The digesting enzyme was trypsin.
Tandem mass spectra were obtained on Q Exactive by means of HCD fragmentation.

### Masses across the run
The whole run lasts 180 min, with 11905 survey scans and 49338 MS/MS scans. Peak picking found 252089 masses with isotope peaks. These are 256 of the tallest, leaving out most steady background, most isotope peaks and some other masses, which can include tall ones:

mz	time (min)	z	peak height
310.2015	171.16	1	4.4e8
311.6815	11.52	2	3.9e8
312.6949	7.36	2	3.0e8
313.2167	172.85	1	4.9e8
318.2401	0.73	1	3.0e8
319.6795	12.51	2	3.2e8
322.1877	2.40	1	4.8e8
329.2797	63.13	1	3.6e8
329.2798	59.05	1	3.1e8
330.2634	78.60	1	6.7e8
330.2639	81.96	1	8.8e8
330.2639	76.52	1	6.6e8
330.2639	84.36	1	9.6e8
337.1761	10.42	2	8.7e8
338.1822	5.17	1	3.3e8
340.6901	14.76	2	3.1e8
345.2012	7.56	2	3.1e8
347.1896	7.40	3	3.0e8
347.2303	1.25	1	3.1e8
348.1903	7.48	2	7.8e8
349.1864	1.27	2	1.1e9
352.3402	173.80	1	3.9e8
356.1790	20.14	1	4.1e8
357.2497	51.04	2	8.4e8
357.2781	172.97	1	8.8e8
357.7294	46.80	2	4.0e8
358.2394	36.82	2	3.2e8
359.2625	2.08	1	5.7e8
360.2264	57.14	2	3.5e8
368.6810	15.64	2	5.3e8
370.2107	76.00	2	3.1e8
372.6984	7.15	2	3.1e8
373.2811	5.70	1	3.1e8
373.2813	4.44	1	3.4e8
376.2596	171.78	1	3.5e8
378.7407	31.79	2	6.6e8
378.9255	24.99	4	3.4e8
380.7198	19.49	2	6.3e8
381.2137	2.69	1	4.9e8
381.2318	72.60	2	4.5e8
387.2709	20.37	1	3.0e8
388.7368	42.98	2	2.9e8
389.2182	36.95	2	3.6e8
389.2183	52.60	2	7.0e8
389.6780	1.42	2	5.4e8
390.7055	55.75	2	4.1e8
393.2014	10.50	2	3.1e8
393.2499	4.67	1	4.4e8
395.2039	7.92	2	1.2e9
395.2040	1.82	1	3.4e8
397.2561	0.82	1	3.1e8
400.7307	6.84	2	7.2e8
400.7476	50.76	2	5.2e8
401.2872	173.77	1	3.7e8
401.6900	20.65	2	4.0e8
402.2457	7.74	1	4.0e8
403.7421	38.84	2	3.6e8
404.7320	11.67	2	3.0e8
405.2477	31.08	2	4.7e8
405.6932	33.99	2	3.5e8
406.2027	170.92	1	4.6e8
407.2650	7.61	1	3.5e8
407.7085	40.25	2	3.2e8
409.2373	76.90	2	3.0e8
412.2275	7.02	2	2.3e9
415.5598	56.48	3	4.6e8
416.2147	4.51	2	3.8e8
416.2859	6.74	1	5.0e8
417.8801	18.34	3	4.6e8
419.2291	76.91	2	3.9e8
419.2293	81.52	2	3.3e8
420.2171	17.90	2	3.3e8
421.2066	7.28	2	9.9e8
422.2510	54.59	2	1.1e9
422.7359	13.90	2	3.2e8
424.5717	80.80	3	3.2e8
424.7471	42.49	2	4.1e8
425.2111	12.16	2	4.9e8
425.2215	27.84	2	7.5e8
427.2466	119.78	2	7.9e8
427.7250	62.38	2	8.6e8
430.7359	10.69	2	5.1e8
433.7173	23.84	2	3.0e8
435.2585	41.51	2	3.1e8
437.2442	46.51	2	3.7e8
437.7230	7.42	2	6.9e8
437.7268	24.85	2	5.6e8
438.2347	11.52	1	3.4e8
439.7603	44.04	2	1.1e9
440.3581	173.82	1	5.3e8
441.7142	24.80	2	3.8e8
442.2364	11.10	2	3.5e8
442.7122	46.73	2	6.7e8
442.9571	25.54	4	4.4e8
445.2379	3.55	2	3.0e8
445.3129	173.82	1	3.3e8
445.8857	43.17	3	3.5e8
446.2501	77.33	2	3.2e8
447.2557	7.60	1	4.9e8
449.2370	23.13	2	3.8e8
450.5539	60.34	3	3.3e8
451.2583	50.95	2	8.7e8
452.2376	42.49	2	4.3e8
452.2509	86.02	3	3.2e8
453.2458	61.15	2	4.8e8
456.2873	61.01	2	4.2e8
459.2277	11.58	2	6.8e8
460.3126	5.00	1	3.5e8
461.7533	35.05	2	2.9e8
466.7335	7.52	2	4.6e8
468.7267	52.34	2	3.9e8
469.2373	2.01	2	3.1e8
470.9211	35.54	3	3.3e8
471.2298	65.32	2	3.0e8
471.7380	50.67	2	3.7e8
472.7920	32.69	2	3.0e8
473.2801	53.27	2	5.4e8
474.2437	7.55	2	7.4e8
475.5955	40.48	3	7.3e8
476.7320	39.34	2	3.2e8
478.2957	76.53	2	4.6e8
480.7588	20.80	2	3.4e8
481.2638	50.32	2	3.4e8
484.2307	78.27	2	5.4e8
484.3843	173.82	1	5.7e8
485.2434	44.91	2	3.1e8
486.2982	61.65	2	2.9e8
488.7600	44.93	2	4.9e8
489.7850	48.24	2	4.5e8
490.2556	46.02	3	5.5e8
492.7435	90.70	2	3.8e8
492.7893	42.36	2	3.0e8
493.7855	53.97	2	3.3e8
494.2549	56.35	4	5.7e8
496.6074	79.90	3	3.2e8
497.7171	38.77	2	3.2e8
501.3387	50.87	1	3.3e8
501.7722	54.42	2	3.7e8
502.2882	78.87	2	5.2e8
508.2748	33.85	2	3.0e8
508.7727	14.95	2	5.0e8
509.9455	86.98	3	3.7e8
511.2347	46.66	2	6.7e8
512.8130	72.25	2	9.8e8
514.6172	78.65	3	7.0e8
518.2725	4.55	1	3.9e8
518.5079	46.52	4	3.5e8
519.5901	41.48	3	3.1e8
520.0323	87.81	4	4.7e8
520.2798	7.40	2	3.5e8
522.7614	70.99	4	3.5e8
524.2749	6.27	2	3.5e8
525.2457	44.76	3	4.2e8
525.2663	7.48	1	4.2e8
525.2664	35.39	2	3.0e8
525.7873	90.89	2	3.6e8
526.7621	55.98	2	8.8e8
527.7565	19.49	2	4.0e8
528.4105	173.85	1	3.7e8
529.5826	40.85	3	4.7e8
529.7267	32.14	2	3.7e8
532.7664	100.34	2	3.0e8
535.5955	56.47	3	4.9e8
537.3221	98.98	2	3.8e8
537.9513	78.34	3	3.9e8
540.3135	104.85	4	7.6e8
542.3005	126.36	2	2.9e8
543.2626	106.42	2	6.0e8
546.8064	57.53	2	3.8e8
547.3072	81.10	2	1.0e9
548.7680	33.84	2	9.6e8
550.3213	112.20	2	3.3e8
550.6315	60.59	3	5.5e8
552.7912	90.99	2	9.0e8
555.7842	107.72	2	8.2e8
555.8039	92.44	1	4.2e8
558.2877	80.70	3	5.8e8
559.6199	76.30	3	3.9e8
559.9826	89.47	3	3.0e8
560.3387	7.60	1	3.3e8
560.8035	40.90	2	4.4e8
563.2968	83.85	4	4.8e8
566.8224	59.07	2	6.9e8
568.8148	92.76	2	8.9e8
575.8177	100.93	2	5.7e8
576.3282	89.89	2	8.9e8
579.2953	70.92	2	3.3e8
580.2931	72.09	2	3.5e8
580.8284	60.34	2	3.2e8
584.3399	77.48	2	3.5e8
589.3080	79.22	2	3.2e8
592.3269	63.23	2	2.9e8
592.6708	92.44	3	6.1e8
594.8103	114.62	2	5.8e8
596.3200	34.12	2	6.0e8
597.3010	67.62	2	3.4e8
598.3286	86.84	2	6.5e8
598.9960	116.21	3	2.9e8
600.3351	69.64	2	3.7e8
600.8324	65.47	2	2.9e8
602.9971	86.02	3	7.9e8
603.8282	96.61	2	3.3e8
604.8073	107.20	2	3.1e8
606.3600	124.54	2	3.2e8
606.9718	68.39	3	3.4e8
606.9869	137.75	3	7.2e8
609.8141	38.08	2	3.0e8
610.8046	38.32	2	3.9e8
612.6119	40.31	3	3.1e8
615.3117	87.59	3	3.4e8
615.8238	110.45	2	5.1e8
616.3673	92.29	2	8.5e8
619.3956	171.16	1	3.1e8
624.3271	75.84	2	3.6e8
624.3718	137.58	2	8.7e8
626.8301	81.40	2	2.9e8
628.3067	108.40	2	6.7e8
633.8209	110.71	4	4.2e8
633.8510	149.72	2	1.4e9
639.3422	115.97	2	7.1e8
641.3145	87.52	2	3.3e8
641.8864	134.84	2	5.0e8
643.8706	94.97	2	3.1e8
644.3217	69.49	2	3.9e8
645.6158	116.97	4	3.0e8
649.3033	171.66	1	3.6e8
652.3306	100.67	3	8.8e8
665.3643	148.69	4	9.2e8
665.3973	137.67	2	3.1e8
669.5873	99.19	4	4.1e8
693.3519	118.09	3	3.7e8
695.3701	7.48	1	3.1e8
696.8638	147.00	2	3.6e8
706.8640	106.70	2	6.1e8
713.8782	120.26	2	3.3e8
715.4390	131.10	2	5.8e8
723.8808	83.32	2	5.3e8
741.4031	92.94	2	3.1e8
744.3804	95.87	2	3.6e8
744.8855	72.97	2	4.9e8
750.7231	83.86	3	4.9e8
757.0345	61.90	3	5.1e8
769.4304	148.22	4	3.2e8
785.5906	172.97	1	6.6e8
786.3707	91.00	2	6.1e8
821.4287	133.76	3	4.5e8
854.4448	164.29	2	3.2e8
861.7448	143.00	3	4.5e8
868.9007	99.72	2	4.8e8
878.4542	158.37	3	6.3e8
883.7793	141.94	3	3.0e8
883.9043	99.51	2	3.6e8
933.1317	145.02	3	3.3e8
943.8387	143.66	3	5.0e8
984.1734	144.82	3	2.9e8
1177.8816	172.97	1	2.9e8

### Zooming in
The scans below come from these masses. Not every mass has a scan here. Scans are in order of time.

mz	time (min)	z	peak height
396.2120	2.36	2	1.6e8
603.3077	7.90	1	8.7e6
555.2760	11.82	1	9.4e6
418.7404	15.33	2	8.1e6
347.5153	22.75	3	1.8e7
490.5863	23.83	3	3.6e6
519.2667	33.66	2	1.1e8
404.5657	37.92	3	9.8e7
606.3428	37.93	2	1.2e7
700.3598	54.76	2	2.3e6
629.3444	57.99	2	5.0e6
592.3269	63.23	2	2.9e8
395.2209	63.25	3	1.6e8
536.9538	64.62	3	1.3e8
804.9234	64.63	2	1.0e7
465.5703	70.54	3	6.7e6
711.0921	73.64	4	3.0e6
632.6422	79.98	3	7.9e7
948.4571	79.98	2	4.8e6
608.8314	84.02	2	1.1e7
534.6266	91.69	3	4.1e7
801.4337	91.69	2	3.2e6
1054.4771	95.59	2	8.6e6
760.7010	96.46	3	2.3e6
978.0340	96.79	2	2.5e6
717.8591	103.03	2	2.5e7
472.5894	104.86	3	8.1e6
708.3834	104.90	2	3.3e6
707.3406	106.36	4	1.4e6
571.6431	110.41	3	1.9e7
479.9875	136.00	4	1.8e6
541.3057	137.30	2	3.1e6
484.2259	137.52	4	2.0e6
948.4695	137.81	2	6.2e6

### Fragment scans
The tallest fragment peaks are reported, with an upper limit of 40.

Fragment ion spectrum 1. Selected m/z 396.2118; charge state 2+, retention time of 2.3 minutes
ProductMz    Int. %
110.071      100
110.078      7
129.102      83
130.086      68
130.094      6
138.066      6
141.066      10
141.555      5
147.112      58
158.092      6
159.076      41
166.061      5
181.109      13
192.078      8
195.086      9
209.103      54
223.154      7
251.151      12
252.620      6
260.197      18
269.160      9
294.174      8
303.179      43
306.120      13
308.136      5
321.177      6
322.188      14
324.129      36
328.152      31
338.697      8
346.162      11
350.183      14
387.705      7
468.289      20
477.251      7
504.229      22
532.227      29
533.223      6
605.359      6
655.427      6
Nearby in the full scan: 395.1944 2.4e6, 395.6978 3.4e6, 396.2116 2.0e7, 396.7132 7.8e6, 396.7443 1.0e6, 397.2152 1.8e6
ID: DAHAHLK, moderate, 80%
What each peak is: 110.071: Imm-H | 129.102: y1-H2O | 130.086: y1-NH3 | 147.112: y1 | 209.103: int(AH) | 303.179: y5++ | 159.076: a2 | 324.129: b3 | 532.227: b5 | 504.229: a5 | 468.289: y4 | 260.197: y2 | 322.188: int(AHL) | 306.120: b3-H2O | 181.109: int(AH-CO) | 251.151: int(HL) | 346.162: int(HAH) | 338.697: y6++ | 223.154: int(HL-CO) | 605.359: y5

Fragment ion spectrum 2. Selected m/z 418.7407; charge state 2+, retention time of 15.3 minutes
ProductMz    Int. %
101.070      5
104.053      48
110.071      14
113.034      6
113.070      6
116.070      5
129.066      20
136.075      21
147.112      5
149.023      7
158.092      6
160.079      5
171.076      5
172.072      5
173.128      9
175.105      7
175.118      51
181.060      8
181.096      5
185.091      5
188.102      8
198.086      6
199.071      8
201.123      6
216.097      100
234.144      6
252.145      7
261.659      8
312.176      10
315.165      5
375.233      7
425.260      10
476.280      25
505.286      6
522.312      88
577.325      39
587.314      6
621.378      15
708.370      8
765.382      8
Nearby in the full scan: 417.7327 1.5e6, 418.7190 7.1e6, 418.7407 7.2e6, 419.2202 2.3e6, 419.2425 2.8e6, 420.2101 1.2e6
ID: TNVPLHR, very strong, 98%
What each peak is: 216.097: b2 | 522.312: y4 | 175.118: y1 | 621.378: y5 | 110.071: Imm-H | 312.176: y2 | 425.260: y3 | 199.071: b2-NH3 | 261.659: y4++ | 188.102: a2 | 505.286: y4-NH3 | 158.092: y1-NH3 | 198.086: b2-H2O | 315.165: b3

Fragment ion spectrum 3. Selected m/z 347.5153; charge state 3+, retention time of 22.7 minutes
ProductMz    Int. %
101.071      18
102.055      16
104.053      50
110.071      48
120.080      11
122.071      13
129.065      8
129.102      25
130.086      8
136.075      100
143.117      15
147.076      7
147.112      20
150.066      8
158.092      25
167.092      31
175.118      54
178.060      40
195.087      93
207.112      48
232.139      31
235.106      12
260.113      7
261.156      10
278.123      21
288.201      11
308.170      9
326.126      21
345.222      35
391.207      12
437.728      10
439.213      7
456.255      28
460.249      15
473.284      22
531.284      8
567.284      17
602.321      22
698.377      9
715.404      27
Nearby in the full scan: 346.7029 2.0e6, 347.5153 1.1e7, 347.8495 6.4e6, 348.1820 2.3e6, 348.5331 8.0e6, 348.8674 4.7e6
ID: MGHIEQGIR, very strong, 99%
What each peak is: 175.118: y1 | 104.053: Imm-M | 110.071: Imm-H | 345.222: y3 | 456.255: y4-NH3 | 715.404: y6 | 158.092: y1-NH3 | 473.284: y4 | 602.321: y5 | 326.126: b3 | 101.071: Imm-Q | 102.055: Imm-E | 288.201: y2 | 308.170: int(GHI) | 698.377: y6-NH3 | 439.213: b4

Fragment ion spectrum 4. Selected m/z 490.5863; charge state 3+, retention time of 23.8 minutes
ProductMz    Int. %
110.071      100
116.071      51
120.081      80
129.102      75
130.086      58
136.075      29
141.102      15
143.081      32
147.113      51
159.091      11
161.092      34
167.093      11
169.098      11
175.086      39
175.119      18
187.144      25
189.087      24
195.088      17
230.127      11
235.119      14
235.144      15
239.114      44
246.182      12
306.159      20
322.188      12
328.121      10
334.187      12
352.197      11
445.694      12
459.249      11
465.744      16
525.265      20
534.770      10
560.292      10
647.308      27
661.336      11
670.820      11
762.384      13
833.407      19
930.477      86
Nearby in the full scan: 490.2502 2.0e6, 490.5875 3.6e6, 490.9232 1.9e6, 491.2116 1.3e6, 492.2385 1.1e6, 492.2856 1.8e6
ID: STITHPATTTHFR, very strong, 99%
What each peak is: 110.071: Imm-H | 930.477: y8 | 120.081: Imm-F | 239.114: int(TH) | 161.092: a2 | 189.087: b2 | 525.265: y9-H2O++ | 175.119: y1 | 465.744: y8++ | 141.102: int(PA-CO) | 235.119: int(HP) | 762.384: y6 | 322.188: y2 | 334.187: int(ITH-H2O) | 459.249: y3 | 169.098: int(PA) | 230.127: y3++ | 661.336: y5 | 352.197: int(ITH) | 560.292: y4

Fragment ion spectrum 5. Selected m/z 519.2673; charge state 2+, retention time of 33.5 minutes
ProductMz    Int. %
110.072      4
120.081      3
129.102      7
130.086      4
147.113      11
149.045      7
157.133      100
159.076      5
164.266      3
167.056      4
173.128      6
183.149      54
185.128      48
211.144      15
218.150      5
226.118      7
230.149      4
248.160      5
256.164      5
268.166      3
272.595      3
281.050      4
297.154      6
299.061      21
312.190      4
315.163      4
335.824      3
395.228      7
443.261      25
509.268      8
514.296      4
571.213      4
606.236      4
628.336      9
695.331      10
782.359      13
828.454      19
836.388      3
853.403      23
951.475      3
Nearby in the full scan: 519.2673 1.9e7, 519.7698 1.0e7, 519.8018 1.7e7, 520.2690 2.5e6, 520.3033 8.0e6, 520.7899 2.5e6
ID: ALASGENFTK, very strong, 99%
What each peak is: 157.133: a2 | 185.128: b2 | 853.403: y8 | 782.359: y7 | 147.113: y1 | 695.331: y6 | 509.268: y4 | 129.102: y1-H2O | 395.228: y3 | 248.160: y2 | 159.076: int(AS) | 256.164: b3 | 130.086: y1-NH3 | 230.149: y2-H2O | 836.388: y8-NH3 | 120.081: Imm-F

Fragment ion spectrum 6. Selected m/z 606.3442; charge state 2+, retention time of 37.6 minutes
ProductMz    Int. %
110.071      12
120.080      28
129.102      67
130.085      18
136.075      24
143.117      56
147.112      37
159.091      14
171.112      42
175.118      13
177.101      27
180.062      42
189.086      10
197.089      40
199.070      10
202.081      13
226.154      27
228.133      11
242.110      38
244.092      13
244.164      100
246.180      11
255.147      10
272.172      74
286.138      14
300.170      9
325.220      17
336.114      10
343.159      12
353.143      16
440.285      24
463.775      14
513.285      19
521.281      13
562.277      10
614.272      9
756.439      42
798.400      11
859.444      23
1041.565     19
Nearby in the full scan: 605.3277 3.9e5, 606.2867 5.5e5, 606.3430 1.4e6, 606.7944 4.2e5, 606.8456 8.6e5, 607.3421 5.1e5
ID: VADGLGMKPVPK, very strong, 99%
What each peak is: 244.164: y2 | 129.102: y1-H2O | 143.117: a2 | 171.112: b2 | 756.439: y7 | 147.112: y1 | 226.154: y2-H2O | 440.285: y4 | 1041.565: y10 | 130.085: y1-NH3 | 325.220: y3-H2O | 463.775: y9++ | 286.138: b3 | 244.092: int(ADG) | 343.159: b4 | 228.133: int(GLG)

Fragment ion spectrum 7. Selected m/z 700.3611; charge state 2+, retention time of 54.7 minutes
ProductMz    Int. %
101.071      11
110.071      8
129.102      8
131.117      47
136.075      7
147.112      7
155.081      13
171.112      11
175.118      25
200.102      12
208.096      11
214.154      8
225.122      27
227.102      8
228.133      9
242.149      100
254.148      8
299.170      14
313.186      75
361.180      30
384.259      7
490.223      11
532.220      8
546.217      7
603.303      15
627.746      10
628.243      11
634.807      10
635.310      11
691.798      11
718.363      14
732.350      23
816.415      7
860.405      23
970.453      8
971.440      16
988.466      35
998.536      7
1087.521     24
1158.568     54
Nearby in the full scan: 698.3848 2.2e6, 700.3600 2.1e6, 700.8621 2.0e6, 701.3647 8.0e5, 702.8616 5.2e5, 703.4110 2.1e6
ID: IQAVQQELEGER, very strong, 99%
What each peak is: 242.149: b2 | 313.186: b3 | 1158.568: y10 | 988.466: y8 | 361.180: y3 | 225.122: b2-NH3 | 175.118: y1 | 1087.521: y9 | 860.405: y7 | 732.350: y6 | 971.440: y8-NH3 | 603.303: y5 | 299.170: int(QAV) | 200.102: int(QA) | 171.112: int(AV) | 490.223: y4 | 635.310: y11-NH3++ | 101.071: Imm-Q | 634.807: y11-H2O++ | 228.133: int(VQ) | 970.453: y8-H2O | 214.154: a2

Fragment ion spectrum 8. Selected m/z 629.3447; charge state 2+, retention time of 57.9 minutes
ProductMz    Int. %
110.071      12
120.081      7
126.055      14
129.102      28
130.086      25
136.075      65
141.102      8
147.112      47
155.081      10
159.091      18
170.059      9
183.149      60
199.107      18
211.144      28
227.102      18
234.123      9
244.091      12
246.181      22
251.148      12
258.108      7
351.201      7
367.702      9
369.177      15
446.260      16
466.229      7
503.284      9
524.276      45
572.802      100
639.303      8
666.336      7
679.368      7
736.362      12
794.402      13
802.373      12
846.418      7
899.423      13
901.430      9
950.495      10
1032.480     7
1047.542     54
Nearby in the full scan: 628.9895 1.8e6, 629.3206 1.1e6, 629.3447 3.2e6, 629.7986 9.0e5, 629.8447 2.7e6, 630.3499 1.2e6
ID: IPPGVDQAAYVK, very strong, 99%
What each peak is: 572.802: y11++ | 136.075: Imm-Y | 183.149: a2 | 1047.542: y10 | 147.112: y1 | 524.276: y10++ | 211.144: b2 | 129.102: y1-H2O | 130.086: y1-NH3 | 246.181: y2 | 369.177: int(PGVD) | 794.402: y7 | 244.091: int(DQ) | 950.495: y9 | 155.081: int(PG) | 351.201: int(PPGV) | 679.368: y6 | 466.229: int(PPGVD)

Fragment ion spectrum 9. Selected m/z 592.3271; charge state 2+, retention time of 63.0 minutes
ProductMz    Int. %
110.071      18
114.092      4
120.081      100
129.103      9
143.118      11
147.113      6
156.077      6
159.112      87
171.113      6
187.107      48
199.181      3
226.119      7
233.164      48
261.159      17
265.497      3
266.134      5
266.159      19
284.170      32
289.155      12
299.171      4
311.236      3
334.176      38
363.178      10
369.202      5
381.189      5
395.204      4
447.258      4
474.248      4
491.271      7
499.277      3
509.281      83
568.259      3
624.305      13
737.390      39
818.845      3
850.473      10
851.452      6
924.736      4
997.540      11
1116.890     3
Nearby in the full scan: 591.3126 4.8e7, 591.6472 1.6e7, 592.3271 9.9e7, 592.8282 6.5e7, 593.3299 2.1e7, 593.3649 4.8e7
ID: SVFIIDPQHK, very strong, 99%
What each peak is: 120.081: Imm-F | 159.112: a2 | 509.281: y4 | 233.164: int(FI-CO) | 187.107: b2 | 737.390: y6 | 334.176: b3 | 284.170: y2 | 266.159: y2-H2O | 110.071: Imm-H | 261.159: int(FI) | 624.305: y5 | 997.540: y8 | 363.178: int(PQH) | 850.473: y7 | 129.103: y1-H2O | 491.271: y4-H2O | 226.119: int(PQ) | 147.113: y1 | 369.202: y6++ | 395.204: y3-NH3 | 447.258: b4 | 499.277: y8++

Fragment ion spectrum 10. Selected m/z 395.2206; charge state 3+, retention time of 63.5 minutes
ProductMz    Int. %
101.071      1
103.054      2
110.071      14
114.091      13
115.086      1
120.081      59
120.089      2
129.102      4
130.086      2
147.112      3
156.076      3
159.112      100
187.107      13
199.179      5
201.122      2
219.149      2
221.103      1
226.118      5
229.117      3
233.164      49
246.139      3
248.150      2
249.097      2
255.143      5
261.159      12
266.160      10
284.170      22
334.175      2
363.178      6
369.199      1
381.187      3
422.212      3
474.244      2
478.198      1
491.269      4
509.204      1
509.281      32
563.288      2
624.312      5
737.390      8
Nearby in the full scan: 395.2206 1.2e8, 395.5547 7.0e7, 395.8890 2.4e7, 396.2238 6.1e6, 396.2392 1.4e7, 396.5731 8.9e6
Same neutral mass as scan 9, at another charge and at about the same time. Shared peaks include that scan's b2, b3, y1, y2, y4, y5, y6 and y6++.
ID: SVFIIDPQHK, very strong, 99%
What each peak is: 159.112: a2 | 120.081: Imm-F | 233.164: int(FI-CO) | 509.281: y4 | 284.170: y2 | 110.071: Imm-H | 187.107: b2 | 261.159: int(FI) | 266.160: y2-H2O | 737.390: y6 | 363.178: int(PQH) | 255.143: y4++ | 226.118: int(PQ) | 624.312: y5 | 129.102: y1-H2O | 491.269: y4-H2O | 147.112: y1 | 229.117: int(ID) | 130.086: y1-NH3 | 334.175: b3 | 201.122: int(ID-CO) | 369.199: y6++ | 101.071: Imm-Q

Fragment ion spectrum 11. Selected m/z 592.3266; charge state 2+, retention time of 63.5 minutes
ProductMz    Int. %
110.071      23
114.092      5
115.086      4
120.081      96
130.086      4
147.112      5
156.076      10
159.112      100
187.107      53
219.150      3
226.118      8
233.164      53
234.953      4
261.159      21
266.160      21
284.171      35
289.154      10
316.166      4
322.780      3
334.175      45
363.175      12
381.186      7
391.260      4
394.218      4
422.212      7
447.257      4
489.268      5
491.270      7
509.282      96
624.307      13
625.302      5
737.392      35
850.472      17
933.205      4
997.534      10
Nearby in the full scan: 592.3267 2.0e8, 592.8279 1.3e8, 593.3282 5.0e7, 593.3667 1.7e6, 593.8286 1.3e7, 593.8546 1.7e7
The same precursor as scan 9. The peaks in common include that scan's b4, y1, y2, y4, y5, y6, y7 and y8.
ID: SVFIIDPQHK, very strong, 99%
What each peak is: 159.112: a2 | 509.282: y4 | 120.081: Imm-F | 187.107: b2 | 233.164: int(FI-CO) | 334.175: b3 | 284.171: y2 | 737.392: y6 | 110.071: Imm-H | 261.159: int(FI) | 266.160: y2-H2O | 850.472: y7 | 624.307: y5 | 363.175: int(PQH) | 997.534: y8 | 226.118: int(PQ) | 491.270: y4-H2O | 489.268: int(FIID) | 147.112: y1 | 447.257: b4 | 394.218: y3-H2O | 316.166: b3-H2O | 130.086: y1-NH3

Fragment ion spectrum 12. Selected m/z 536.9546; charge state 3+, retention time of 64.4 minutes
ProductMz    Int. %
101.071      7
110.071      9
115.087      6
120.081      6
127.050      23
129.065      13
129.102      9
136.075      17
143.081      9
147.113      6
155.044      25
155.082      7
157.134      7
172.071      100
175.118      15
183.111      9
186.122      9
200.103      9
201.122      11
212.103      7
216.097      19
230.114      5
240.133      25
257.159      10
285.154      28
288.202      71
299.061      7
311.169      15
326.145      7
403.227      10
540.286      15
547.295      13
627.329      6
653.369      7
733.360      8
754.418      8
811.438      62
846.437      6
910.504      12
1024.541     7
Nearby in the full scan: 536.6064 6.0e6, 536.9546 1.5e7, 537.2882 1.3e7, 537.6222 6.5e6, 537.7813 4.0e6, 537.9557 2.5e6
ID: GNLAGATNVGTLHDLR, very strong, 99%
What each peak is: 172.071: b2 | 288.202: y2 | 811.438: y7 | 285.154: b3 | 155.044: b2-NH3 | 216.097: int(TN) | 175.118: y1 | 540.286: y4 | 129.065: int(AG) | 910.504: y8 | 403.227: y3 | 257.159: a3 | 110.071: Imm-H | 200.103: int(AGA) | 754.418: y6 | 101.071: int(AG-CO) | 1024.541: y9 | 653.369: y5 | 212.103: int(GAT-H2O) | 627.329: y12++ | 230.114: int(GAT)

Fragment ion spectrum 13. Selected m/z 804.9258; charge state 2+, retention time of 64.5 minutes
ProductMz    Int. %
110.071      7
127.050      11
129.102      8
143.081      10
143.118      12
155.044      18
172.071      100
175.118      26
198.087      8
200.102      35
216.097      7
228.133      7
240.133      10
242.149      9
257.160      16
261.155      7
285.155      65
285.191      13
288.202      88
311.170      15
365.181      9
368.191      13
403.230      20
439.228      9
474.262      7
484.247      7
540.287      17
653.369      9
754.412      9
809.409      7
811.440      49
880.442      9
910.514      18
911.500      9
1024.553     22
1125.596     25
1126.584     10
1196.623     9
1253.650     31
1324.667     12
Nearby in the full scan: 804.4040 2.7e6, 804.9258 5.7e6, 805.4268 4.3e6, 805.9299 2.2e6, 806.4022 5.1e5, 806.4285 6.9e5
The same neutral mass as scan 12, at another charge and at about the same time. The peaks in common include that scan's y2, y3, y4, y5, y6, y7, y8 and y9.
ID: GNLAGATNVGTLHDLR, very strong, 99%
What each peak is: 172.071: b2 | 288.202: y2 | 285.155: b3 | 811.440: y7 | 200.102: int(AGA) | 1253.650: y12 | 175.118: y1 | 1125.596: y10 | 1024.553: y9 | 403.230: y3 | 910.514: y8 | 155.044: b2-NH3 | 540.287: y4 | 257.160: a3 | 1196.623: y11 | 653.369: y5 | 754.412: y6 | 242.149: int(LAG) | 198.087: int(TN-H2O) | 216.097: int(TN) | 484.247: b6 | 110.071: Imm-H | 228.133: int(NL)

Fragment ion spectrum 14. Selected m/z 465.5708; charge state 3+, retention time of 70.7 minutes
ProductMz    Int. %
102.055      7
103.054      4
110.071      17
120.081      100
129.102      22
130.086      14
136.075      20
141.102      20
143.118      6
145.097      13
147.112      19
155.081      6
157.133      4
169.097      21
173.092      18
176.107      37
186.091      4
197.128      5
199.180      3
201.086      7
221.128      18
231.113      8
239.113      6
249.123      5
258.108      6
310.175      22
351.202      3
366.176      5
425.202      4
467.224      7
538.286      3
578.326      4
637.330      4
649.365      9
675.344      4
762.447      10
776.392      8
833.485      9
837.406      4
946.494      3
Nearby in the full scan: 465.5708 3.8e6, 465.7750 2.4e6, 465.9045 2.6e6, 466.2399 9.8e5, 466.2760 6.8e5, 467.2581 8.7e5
ID: FTAEGITHIDYK, very strong, 99%
What each peak is: 120.081: Imm-F | 129.102: y1-H2O | 310.175: y2 | 136.075: Imm-Y | 147.112: y1 | 173.092: int(TA) | 221.128: a2 | 110.071: Imm-H | 130.086: y1-NH3 | 145.097: int(TA-CO) | 231.113: b2-H2O | 776.392: y6 | 201.086: int(AE) | 102.055: Imm-E | 467.224: int(THID) | 155.081: int(TA-H2O) | 239.113: int(TH) | 258.108: int(AEG) | 366.176: int(HID) | 249.123: b2 | 425.202: y3 | 675.344: y5 | 946.494: y8 | 538.286: y4

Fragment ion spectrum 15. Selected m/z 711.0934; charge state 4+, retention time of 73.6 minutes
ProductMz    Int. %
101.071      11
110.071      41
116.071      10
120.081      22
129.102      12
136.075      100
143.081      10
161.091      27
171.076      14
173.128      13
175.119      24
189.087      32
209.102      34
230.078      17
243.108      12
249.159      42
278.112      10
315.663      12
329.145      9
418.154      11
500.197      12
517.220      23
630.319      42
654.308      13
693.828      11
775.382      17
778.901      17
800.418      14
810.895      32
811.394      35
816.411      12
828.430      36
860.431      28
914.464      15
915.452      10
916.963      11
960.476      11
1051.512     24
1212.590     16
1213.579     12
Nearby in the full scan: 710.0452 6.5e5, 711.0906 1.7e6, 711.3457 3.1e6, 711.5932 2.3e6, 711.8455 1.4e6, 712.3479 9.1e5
ID: TSDNVYNQSLVATM(ox)IHHNGLPQTER, very strong, 99%
What each peak is: 136.075: Imm-Y | 630.319: y5 | 110.071: Imm-H | 828.430: y15-CH4SO++ | 811.394: y14++ isotope | 189.087: b2 | 810.895: y14++ | 860.431: y15++ | 161.091: a2 | 1051.512: y9 | 175.119: y1 | 517.220: b5 | 778.901: y14-CH4SO++ | 775.382: y13++ | 230.078: int(DN) | 1212.590: y21++ | 914.464: y8 | 171.076: b2-H2O | 800.418: y7 | 500.197: b5-NH3 | 243.108: int(NQ) | 315.663: y5++ | 101.071: Imm-Q | 960.476: y17++ | 916.963: y16++ | 418.154: b4 | 278.112: int(YN) | 329.145: int(DNV)

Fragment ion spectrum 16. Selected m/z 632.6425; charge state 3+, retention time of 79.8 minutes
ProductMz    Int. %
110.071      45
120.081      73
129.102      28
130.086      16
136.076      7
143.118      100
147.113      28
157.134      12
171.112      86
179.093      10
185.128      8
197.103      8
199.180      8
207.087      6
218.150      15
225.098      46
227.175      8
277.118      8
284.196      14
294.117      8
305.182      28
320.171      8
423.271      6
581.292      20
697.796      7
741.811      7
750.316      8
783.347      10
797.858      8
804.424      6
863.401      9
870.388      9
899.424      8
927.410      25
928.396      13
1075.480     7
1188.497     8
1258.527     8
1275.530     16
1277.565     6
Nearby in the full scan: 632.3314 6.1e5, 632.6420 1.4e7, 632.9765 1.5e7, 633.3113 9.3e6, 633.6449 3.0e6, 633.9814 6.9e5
ID: VALLSHSNFGSSDFESAK, very strong, 99%
What each peak is: 143.118: a2 | 171.112: b2 | 120.081: Imm-F | 225.098: int(SH) | 110.071: Imm-H | 129.102: y1-H2O | 305.182: y3 | 147.113: y1 | 927.410: y9 | 581.292: y5 | 1275.530: y12 | 130.086: y1-NH3 | 218.150: y2 | 284.196: b3 | 157.134: int(AL-CO) | 783.347: y7 | 870.388: y8 | 863.401: y16++ | 1188.497: y11 | 227.175: int(LL) | 797.858: y15-H2O++ | 750.316: y14++ | 197.103: int(SH-CO) | 185.128: int(AL) | 199.180: int(LL-CO) | 277.118: int(FE) | 1258.527: y12-NH3 | 697.796: y13-H2O++ | 741.811: y14-NH3++ | 804.424: b8-H2O | 207.087: int(SH-H2O)

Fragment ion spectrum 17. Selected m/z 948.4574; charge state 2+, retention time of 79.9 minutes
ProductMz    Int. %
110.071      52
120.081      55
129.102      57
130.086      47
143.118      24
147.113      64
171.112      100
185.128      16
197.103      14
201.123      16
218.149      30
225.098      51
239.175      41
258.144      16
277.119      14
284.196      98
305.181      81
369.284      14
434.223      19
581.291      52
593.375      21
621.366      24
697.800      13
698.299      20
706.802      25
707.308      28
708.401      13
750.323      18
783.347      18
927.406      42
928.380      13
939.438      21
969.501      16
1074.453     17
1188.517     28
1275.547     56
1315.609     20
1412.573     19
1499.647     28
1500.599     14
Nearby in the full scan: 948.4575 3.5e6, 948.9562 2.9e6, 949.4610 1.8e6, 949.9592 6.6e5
Same neutral mass as scan 16, in a different charge state and at about the same time. The peaks in common include that scan's y2, y3, y5, y7, y9, y11, y12 and y14++.
ID: VALLSHSNFGSSDFESAK, very strong, 99%
What each peak is: 171.112: b2 | 284.196: b3 | 305.181: y3 | 147.113: y1 | 129.102: y1-H2O | 1275.547: y12 | 120.081: Imm-F | 581.291: y5 | 110.071: Imm-H | 225.098: int(SH) | 130.086: y1-NH3 | 927.406: y9 | 218.149: y2 | 1499.647: y14 | 707.308: y13++ isotope | 1188.517: y11 | 706.802: y13++ | 621.366: b6 | 143.118: a2 | 593.375: a6 | 1315.609: b13 | 698.299: y13-NH3++ | 434.223: y4 | 750.323: y14++ | 783.347: y7 | 185.128: int(AL) | 969.501: b9 | 201.123: y2-NH3 | 277.119: int(FE) | 197.103: int(SH-CO) | 708.401: b7 | 697.800: y13-H2O++

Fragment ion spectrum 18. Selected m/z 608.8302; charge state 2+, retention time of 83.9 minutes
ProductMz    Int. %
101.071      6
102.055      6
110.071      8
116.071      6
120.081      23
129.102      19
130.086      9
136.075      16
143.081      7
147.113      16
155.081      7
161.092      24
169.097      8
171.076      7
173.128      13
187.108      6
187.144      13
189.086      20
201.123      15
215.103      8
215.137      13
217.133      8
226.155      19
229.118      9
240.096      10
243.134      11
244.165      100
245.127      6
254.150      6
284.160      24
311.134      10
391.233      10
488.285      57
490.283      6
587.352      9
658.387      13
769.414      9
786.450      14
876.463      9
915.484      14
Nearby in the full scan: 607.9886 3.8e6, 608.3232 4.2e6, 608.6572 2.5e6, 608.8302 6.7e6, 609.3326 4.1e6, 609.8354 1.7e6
ID: TSLEQAVPFPK, very strong, 99%
What each peak is: 244.165: y2 | 488.285: y4 | 161.092: a2 | 284.160: b3-H2O | 120.081: Imm-F | 189.086: b2 | 129.102: y1-H2O | 226.155: y2-H2O | 147.113: y1 | 201.123: int(SL) | 915.484: y8 | 786.450: y7 | 215.137: int(LE-CO) | 173.128: int(SL-CO) | 658.387: y6 | 243.134: int(LE) | 391.233: y3 | 769.414: y7-NH3 | 130.086: y1-NH3 | 587.352: y5 | 217.133: int(PF-CO) | 171.076: b2-H2O | 101.071: Imm-Q | 245.127: int(PF) | 102.055: Imm-E

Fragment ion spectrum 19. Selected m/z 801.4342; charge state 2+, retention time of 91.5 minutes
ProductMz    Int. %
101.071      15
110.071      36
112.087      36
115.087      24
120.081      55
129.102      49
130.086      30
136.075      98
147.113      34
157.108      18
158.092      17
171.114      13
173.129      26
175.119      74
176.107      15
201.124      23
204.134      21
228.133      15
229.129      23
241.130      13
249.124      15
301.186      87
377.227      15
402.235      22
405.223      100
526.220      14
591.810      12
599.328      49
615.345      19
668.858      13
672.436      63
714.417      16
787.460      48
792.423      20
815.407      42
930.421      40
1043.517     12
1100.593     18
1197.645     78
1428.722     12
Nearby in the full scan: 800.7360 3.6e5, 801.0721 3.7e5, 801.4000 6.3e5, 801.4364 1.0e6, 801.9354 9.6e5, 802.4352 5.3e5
ID: FTRPPTDDILSIAR, very strong, 99%
What each peak is: 405.223: b3 | 1197.645: y11 | 175.119: y1 | 672.436: y6 | 120.081: Imm-F | 599.328: b5 | 787.460: y7 | 815.407: b7 | 930.421: b8 | 112.087: Imm-R-NH3 | 173.129: int(LS-CO) | 229.129: y2-NH3 | 201.124: int(LS) | 792.423: precursor-H2O++ | 157.108: y1-H2O | 1100.593: y10 | 158.092: y1-NH3 | 249.124: b2 | 377.227: a3 | 668.858: y12-NH3++ | 1043.517: b9

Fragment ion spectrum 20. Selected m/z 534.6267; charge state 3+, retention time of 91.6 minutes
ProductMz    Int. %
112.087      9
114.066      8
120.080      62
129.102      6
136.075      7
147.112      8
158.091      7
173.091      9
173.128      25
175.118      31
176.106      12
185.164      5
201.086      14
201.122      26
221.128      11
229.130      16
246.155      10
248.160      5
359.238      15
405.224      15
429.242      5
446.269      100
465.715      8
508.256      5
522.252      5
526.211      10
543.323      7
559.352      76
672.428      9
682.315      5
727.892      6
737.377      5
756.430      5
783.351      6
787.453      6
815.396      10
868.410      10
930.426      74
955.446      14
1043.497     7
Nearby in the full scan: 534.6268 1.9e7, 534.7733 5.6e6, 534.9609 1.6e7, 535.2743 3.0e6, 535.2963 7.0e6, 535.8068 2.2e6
Same neutral mass as scan 19, at another charge and at about the same time. Recurring here: that scan's b3, b7, b8, b9, y1, y6 and y7.
ID: FTRPPTDDILSIAR, very strong, 99%
What each peak is: 446.269: y4 | 559.352: y5 | 930.426: b8 | 120.080: Imm-F | 175.118: y1 | 201.122: int(LS) | 173.128: int(LS-CO) | 229.130: y2-NH3 | 359.238: y3 | 405.224: b3 | 221.128: a2 | 246.155: y2 | 526.211: int(PPTDD) | 815.396: b7 | 672.428: y6 | 112.087: Imm-R-NH3 | 465.715: b8++ | 158.091: y1-NH3 | 1043.497: b9 | 727.892: y13++ | 787.453: y7 | 429.242: y4-NH3 | 522.252: b9++

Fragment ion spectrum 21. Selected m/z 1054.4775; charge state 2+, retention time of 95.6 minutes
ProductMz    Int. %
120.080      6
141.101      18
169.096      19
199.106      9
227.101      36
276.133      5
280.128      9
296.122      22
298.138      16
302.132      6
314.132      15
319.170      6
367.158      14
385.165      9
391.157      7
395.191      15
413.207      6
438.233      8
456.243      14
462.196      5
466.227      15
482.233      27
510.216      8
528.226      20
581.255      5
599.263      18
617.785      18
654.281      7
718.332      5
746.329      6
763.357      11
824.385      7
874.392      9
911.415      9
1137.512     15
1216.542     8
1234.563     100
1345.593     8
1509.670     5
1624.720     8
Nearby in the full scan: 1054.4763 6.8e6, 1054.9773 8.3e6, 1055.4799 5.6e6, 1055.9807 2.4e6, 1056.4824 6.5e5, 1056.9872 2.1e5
ID: no confident match

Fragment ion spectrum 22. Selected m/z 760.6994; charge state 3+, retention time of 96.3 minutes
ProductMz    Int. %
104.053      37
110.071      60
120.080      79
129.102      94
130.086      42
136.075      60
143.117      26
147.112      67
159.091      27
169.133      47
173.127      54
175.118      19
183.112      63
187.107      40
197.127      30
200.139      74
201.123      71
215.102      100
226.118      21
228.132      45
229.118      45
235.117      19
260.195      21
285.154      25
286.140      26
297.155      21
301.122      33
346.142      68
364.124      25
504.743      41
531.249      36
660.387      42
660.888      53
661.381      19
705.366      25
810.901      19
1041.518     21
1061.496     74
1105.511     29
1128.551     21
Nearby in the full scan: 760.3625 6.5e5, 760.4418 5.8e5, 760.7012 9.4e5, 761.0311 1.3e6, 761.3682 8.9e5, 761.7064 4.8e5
ID: LDGGNGFAGSVISPHYDSM(ox)LVK, very weak, 35%
What each peak is: 129.102: y1-H2O | 120.080: Imm-F | 201.123: a2 | 147.112: y1 | 110.071: Imm-H | 136.075: Imm-Y | 229.118: b2 | 130.086: y1-NH3 | 504.743: y8++ | 104.053: Imm-M | 286.140: b3

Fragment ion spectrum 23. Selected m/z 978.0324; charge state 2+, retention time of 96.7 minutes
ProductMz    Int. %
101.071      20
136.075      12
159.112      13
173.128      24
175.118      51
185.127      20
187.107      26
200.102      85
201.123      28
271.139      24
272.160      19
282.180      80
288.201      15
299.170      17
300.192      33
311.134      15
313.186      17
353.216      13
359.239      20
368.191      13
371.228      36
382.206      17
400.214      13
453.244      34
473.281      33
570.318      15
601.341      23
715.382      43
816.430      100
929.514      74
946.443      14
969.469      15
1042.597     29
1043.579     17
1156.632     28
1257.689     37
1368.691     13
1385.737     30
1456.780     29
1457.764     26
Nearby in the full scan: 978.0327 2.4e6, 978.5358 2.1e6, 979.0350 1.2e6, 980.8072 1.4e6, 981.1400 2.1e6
ID: VSIAQAQTNLLTNQNALR, very strong, 99%
What each peak is: 816.430: y7 | 200.102: int(AQ) | 282.180: b3-H2O | 929.514: y8 | 175.118: y1 | 715.382: y6 | 1257.689: y11 | 371.228: b4 | 473.281: y4 | 300.192: b3 | 1385.737: y12 | 1456.780: y13 | 1042.597: y9 | 201.123: int(SI) | 1156.632: y10 | 187.107: b2 | 173.128: int(SI-CO) | 271.139: int(AQA) | 601.341: y5 | 101.071: Imm-Q | 185.127: int(IA) | 359.239: y3 | 272.160: int(SIA) | 299.170: int(NAL) | 313.186: int(IAQ) | 288.201: y2 | 570.318: b6 | 353.216: b4-H2O | 159.112: a2

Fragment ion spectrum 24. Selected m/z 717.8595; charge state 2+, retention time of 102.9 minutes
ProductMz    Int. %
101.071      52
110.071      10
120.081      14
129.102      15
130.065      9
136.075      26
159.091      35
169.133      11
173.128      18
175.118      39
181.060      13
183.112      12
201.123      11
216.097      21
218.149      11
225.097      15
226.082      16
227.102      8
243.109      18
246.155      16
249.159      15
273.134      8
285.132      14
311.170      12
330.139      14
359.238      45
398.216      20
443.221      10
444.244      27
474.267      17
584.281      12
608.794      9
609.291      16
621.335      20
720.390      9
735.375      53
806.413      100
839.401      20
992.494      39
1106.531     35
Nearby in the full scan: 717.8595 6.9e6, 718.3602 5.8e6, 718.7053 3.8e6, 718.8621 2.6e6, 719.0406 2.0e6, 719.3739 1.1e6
ID: LSQNWANFDLAR, very strong, 99%
What each peak is: 806.413: y7 | 735.375: y6 | 101.071: Imm-Q | 359.238: y3 | 992.494: y8 | 175.118: y1 | 1106.531: y9 | 159.091: Imm-W | 216.097: int(SQ) | 621.335: y5 | 243.109: int(QN) | 173.128: a2 | 474.267: y4 | 609.291: y10-NH3++ | 246.155: y2 | 330.139: int(SQN) | 120.081: Imm-F | 183.112: b2-H2O | 311.170: b3-H2O | 201.123: b2 | 443.221: b4 | 608.794: y10-H2O++

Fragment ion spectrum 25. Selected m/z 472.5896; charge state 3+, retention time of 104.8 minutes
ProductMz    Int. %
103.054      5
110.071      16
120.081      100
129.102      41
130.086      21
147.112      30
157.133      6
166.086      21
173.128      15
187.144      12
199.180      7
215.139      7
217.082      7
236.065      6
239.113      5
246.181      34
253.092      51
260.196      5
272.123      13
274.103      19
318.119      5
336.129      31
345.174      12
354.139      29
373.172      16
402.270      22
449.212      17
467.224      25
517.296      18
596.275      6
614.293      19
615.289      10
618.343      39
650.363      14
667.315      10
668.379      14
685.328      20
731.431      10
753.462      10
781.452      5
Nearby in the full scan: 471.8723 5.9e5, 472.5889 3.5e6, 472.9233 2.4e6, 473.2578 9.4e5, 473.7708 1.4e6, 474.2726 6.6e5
ID: DHTLFALTDGVVK, very strong, 99%
What each peak is: 120.081: Imm-F | 253.092: b2 | 129.102: y1-H2O | 618.343: y6 | 246.181: y2 | 336.129: b3-H2O | 147.112: y1 | 354.139: b3 | 467.224: b4 | 402.270: y4 | 130.086: y1-NH3 | 685.328: b6 | 274.103: int(TDG) | 614.293: b5 | 517.296: y5 | 449.212: b4-H2O | 373.172: int(TDGV) | 110.071: Imm-H | 173.128: y3++ | 272.123: int(DGV) | 187.144: int(TL-CO) | 667.315: b6-H2O | 731.431: y7 | 217.082: int(TD) | 215.139: int(TL) | 239.113: int(HT)

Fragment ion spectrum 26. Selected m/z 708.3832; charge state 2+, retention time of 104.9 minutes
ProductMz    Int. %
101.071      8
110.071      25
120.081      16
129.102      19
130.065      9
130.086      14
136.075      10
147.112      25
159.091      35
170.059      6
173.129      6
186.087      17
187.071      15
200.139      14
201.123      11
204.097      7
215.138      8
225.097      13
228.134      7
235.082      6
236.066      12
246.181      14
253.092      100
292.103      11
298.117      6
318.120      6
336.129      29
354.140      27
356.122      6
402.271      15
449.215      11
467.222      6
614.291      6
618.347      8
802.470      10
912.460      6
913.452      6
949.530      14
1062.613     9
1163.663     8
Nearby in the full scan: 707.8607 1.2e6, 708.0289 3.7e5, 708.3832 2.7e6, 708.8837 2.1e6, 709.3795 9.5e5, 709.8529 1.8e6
Same neutral mass as scan 25, in a different charge state and at about the same time. Shared peaks include that scan's b2, b3, b4, b5, y1, y2, y4 and y6.
ID: DHTLFALTDGVVK, very strong, 99%
What each peak is: 253.092: b2 | 336.129: b3-H2O | 354.140: b3 | 110.071: Imm-H | 147.112: y1 | 129.102: y1-H2O | 120.081: Imm-F | 402.271: y4 | 130.086: y1-NH3 | 246.181: y2 | 949.530: y9 | 225.097: a2 | 449.215: b4-H2O | 802.470: y8 | 1062.613: y10 | 1163.663: y11 | 215.138: int(TL) | 618.347: y6 | 467.222: b4 | 235.082: b2-H2O | 614.291: b5

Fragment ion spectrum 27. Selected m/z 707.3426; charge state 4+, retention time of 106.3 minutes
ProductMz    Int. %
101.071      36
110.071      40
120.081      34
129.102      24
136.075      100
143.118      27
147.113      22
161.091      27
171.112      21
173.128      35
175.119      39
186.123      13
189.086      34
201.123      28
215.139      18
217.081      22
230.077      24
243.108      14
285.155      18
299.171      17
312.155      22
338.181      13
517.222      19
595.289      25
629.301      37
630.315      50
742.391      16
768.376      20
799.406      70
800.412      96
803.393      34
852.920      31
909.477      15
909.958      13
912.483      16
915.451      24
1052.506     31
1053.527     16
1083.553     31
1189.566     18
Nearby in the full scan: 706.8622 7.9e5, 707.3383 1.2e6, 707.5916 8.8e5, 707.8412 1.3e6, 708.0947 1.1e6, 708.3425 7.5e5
Against scan 15, this peptide measures about 15.00 Da lighter. Recurring here: scan 15's b2, b5, y1, y5 and y7. Moved by the same mass, divided by the ion's charge: that scan's y14++ to 803.393, y15++ to 852.920, y16++ to 909.477.
ID: TSDNVYNQSLVATMIHHN(deam)GLPQTER, strong, 90%
What each peak is: 136.075: Imm-Y | 800.412: y7 | 630.315: y5 | 110.071: Imm-H | 175.119: y1 | 101.071: Imm-Q | 173.128: int(SL-CO) | 189.086: b2 | 803.393: y14++ | 852.920: y15++ | 1052.506: y9 | 201.123: int(SL) | 143.118: int(VA-CO) | 161.091: a2 | 595.289: y10++ | 230.077: int(DN) | 915.451: y8 | 171.112: int(VA) | 517.222: b5 | 1189.566: y10 | 909.477: y16++ | 243.108: int(NQ)

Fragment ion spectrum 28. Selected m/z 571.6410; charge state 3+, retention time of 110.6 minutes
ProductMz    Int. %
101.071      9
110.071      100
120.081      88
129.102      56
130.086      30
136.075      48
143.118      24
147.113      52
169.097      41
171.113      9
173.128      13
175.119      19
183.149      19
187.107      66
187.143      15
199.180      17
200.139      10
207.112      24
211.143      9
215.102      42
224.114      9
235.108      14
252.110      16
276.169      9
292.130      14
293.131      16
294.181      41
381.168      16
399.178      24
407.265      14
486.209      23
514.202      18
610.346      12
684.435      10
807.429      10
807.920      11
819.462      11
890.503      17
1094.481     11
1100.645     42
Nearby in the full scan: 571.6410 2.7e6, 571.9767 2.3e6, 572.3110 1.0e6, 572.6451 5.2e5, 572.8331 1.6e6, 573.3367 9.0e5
ID: VDFNHPLAGQNILFK, very strong, 99%
What each peak is: 110.071: Imm-H | 120.081: Imm-F | 187.107: a2 | 129.102: y1-H2O | 147.113: y1 | 215.102: b2 | 1100.645: y10 | 294.181: y2 | 130.086: y1-NH3 | 399.178: int(FNH) | 183.149: int(PL-CO) | 514.202: int(DFNH) | 890.503: y8 | 252.110: int(NH) | 407.265: y3 | 807.429: y14++ | 101.071: Imm-Q | 224.114: int(NH-CO) | 211.143: int(PL) | 276.169: y2-H2O

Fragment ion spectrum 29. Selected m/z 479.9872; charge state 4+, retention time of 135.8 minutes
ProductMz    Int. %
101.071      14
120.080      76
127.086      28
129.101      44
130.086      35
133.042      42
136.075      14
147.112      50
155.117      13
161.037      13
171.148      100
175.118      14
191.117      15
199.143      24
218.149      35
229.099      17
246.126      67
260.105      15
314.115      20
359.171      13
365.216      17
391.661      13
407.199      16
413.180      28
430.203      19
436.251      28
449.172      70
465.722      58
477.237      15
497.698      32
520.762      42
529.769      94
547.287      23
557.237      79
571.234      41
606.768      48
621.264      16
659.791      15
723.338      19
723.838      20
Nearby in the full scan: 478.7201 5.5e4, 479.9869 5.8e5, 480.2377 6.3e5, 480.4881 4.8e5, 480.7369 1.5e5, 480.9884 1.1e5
ID: unknown

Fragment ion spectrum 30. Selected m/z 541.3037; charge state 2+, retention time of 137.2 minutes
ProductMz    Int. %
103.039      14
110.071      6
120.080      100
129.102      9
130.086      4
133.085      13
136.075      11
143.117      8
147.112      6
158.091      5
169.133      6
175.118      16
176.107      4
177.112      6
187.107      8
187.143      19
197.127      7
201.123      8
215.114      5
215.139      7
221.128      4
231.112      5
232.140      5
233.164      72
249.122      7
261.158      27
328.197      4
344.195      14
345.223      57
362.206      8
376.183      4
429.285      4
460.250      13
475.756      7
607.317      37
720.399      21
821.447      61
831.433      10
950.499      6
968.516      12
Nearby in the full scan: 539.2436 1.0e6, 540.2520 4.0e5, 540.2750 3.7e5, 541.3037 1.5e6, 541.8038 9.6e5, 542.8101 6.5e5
ID: IFTLFDLGR, very strong, 99%
What each peak is: 120.080: Imm-F | 233.164: a2 | 821.447: y7 | 345.223: y3 | 607.317: y5 | 261.158: b2 | 720.399: y6 | 187.143: int(TL-CO) | 175.118: y1 | 344.195: b3-H2O | 460.250: y4 | 968.516: y8 | 362.206: b3 | 215.139: int(TL) | 475.756: y8-H2O++ | 197.127: int(TL-H2O) | 249.122: int(FT) | 950.499: y8-H2O | 158.091: y1-NH3 | 232.140: y2 | 215.114: y2-NH3 | 231.112: int(FT-H2O) | 376.183: int(LFD) | 221.128: int(FT-CO) | 328.197: y3-NH3

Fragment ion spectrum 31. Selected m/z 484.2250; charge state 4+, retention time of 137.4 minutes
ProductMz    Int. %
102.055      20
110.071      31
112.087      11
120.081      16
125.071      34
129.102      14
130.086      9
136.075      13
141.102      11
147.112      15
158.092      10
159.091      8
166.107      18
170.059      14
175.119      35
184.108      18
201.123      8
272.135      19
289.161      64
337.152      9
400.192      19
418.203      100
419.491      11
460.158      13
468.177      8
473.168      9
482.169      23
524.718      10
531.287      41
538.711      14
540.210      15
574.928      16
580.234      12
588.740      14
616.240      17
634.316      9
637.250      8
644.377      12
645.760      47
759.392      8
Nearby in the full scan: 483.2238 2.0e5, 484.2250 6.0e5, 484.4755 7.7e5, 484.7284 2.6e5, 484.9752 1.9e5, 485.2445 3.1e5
ID: NPPAGEEETLVDLLENR + a calcium ion in place of two protons (+37.947 Da) (site open), weak, 40%
What each peak is: 418.203: y3 | 289.161: y2 | 531.287: y4 | 175.119: y1 | 102.055: Imm-E | 272.135: y2-NH3 | 400.192: y3-H2O | 184.108: a2 | 644.377: y5 | 112.087: Imm-R-NH3 | 158.092: y1-NH3 | 759.392: y6

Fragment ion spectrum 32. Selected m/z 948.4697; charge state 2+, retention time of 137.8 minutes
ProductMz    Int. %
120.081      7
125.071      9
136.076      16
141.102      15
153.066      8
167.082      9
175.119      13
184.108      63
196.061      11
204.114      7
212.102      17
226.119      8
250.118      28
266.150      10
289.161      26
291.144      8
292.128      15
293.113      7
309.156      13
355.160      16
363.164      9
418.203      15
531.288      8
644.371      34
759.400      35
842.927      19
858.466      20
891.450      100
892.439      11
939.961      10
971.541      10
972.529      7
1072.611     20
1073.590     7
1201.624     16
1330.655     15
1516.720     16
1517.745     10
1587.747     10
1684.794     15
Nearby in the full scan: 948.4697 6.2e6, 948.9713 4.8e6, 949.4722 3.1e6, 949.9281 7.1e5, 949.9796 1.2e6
ID: NPPAGEEETLVDLLENR, very strong, 99%
What each peak is: 891.450: y16++ | 184.108: a2 | 759.400: y6 | 644.371: y5 | 289.161: y2 | 858.466: y7 | 1072.611: y9 | 842.927: y15++ | 212.102: b2 | 355.160: int(PAGE) | 1201.624: y10 | 292.128: b3-NH3 | 418.203: y3 | 175.119: y1 | 309.156: b3 | 971.541: y8 | 266.150: int(PPA) | 939.961: precursor-NH3++ | 363.164: b4-NH3 | 226.119: int(PAG) | 531.288: y4 | 291.144: b3-H2O

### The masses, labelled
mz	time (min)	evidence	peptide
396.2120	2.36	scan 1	DAHAHLK (uncertain)
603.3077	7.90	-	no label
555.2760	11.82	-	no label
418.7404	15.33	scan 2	TNVPLHR
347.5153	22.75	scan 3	MGHIEQGIR
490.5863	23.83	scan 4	STITHPATTTHFR
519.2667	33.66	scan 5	ALASGENFTK
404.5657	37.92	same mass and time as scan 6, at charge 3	VADGLGMKPVPK
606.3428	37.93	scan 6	VADGLGMKPVPK
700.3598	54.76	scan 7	IQAVQQELEGER
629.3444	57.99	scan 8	IPPGVDQAAYVK
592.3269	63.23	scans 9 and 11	SVFIIDPQHK
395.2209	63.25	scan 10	SVFIIDPQHK
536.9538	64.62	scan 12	GNLAGATNVGTLHDLR
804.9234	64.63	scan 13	GNLAGATNVGTLHDLR
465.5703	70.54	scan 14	FTAEGITHIDYK
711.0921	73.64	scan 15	TSDNVYNQSLVATM(ox)IHHNGLPQTER
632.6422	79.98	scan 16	VALLSHSNFGSSDFESAK
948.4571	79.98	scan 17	VALLSHSNFGSSDFESAK
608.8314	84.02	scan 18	TSLEQAVPFPK
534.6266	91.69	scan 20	FTRPPTDDILSIAR
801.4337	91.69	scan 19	FTRPPTDDILSIAR
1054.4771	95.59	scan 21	no label
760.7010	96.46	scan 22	LDGGNGFAGSVISPHYDSM(ox)LVK (only a guess)
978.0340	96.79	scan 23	VSIAQAQTNLLTNQNALR
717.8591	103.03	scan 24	LSQNWANFDLAR
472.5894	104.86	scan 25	DHTLFALTDGVVK
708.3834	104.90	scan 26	DHTLFALTDGVVK
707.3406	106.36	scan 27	TSDNVYNQSLVATMIHHN(deam)GLPQTER
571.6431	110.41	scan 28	VDFNHPLAGQNILFK
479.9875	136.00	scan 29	no label
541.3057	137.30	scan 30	IFTLFDLGR
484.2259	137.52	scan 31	NPPAGEEETLVDLLENR with a calcium ion in place of two protons (+37.947 Da); the site is not settled (only a guess)
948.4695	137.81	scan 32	NPPAGEEETLVDLLENR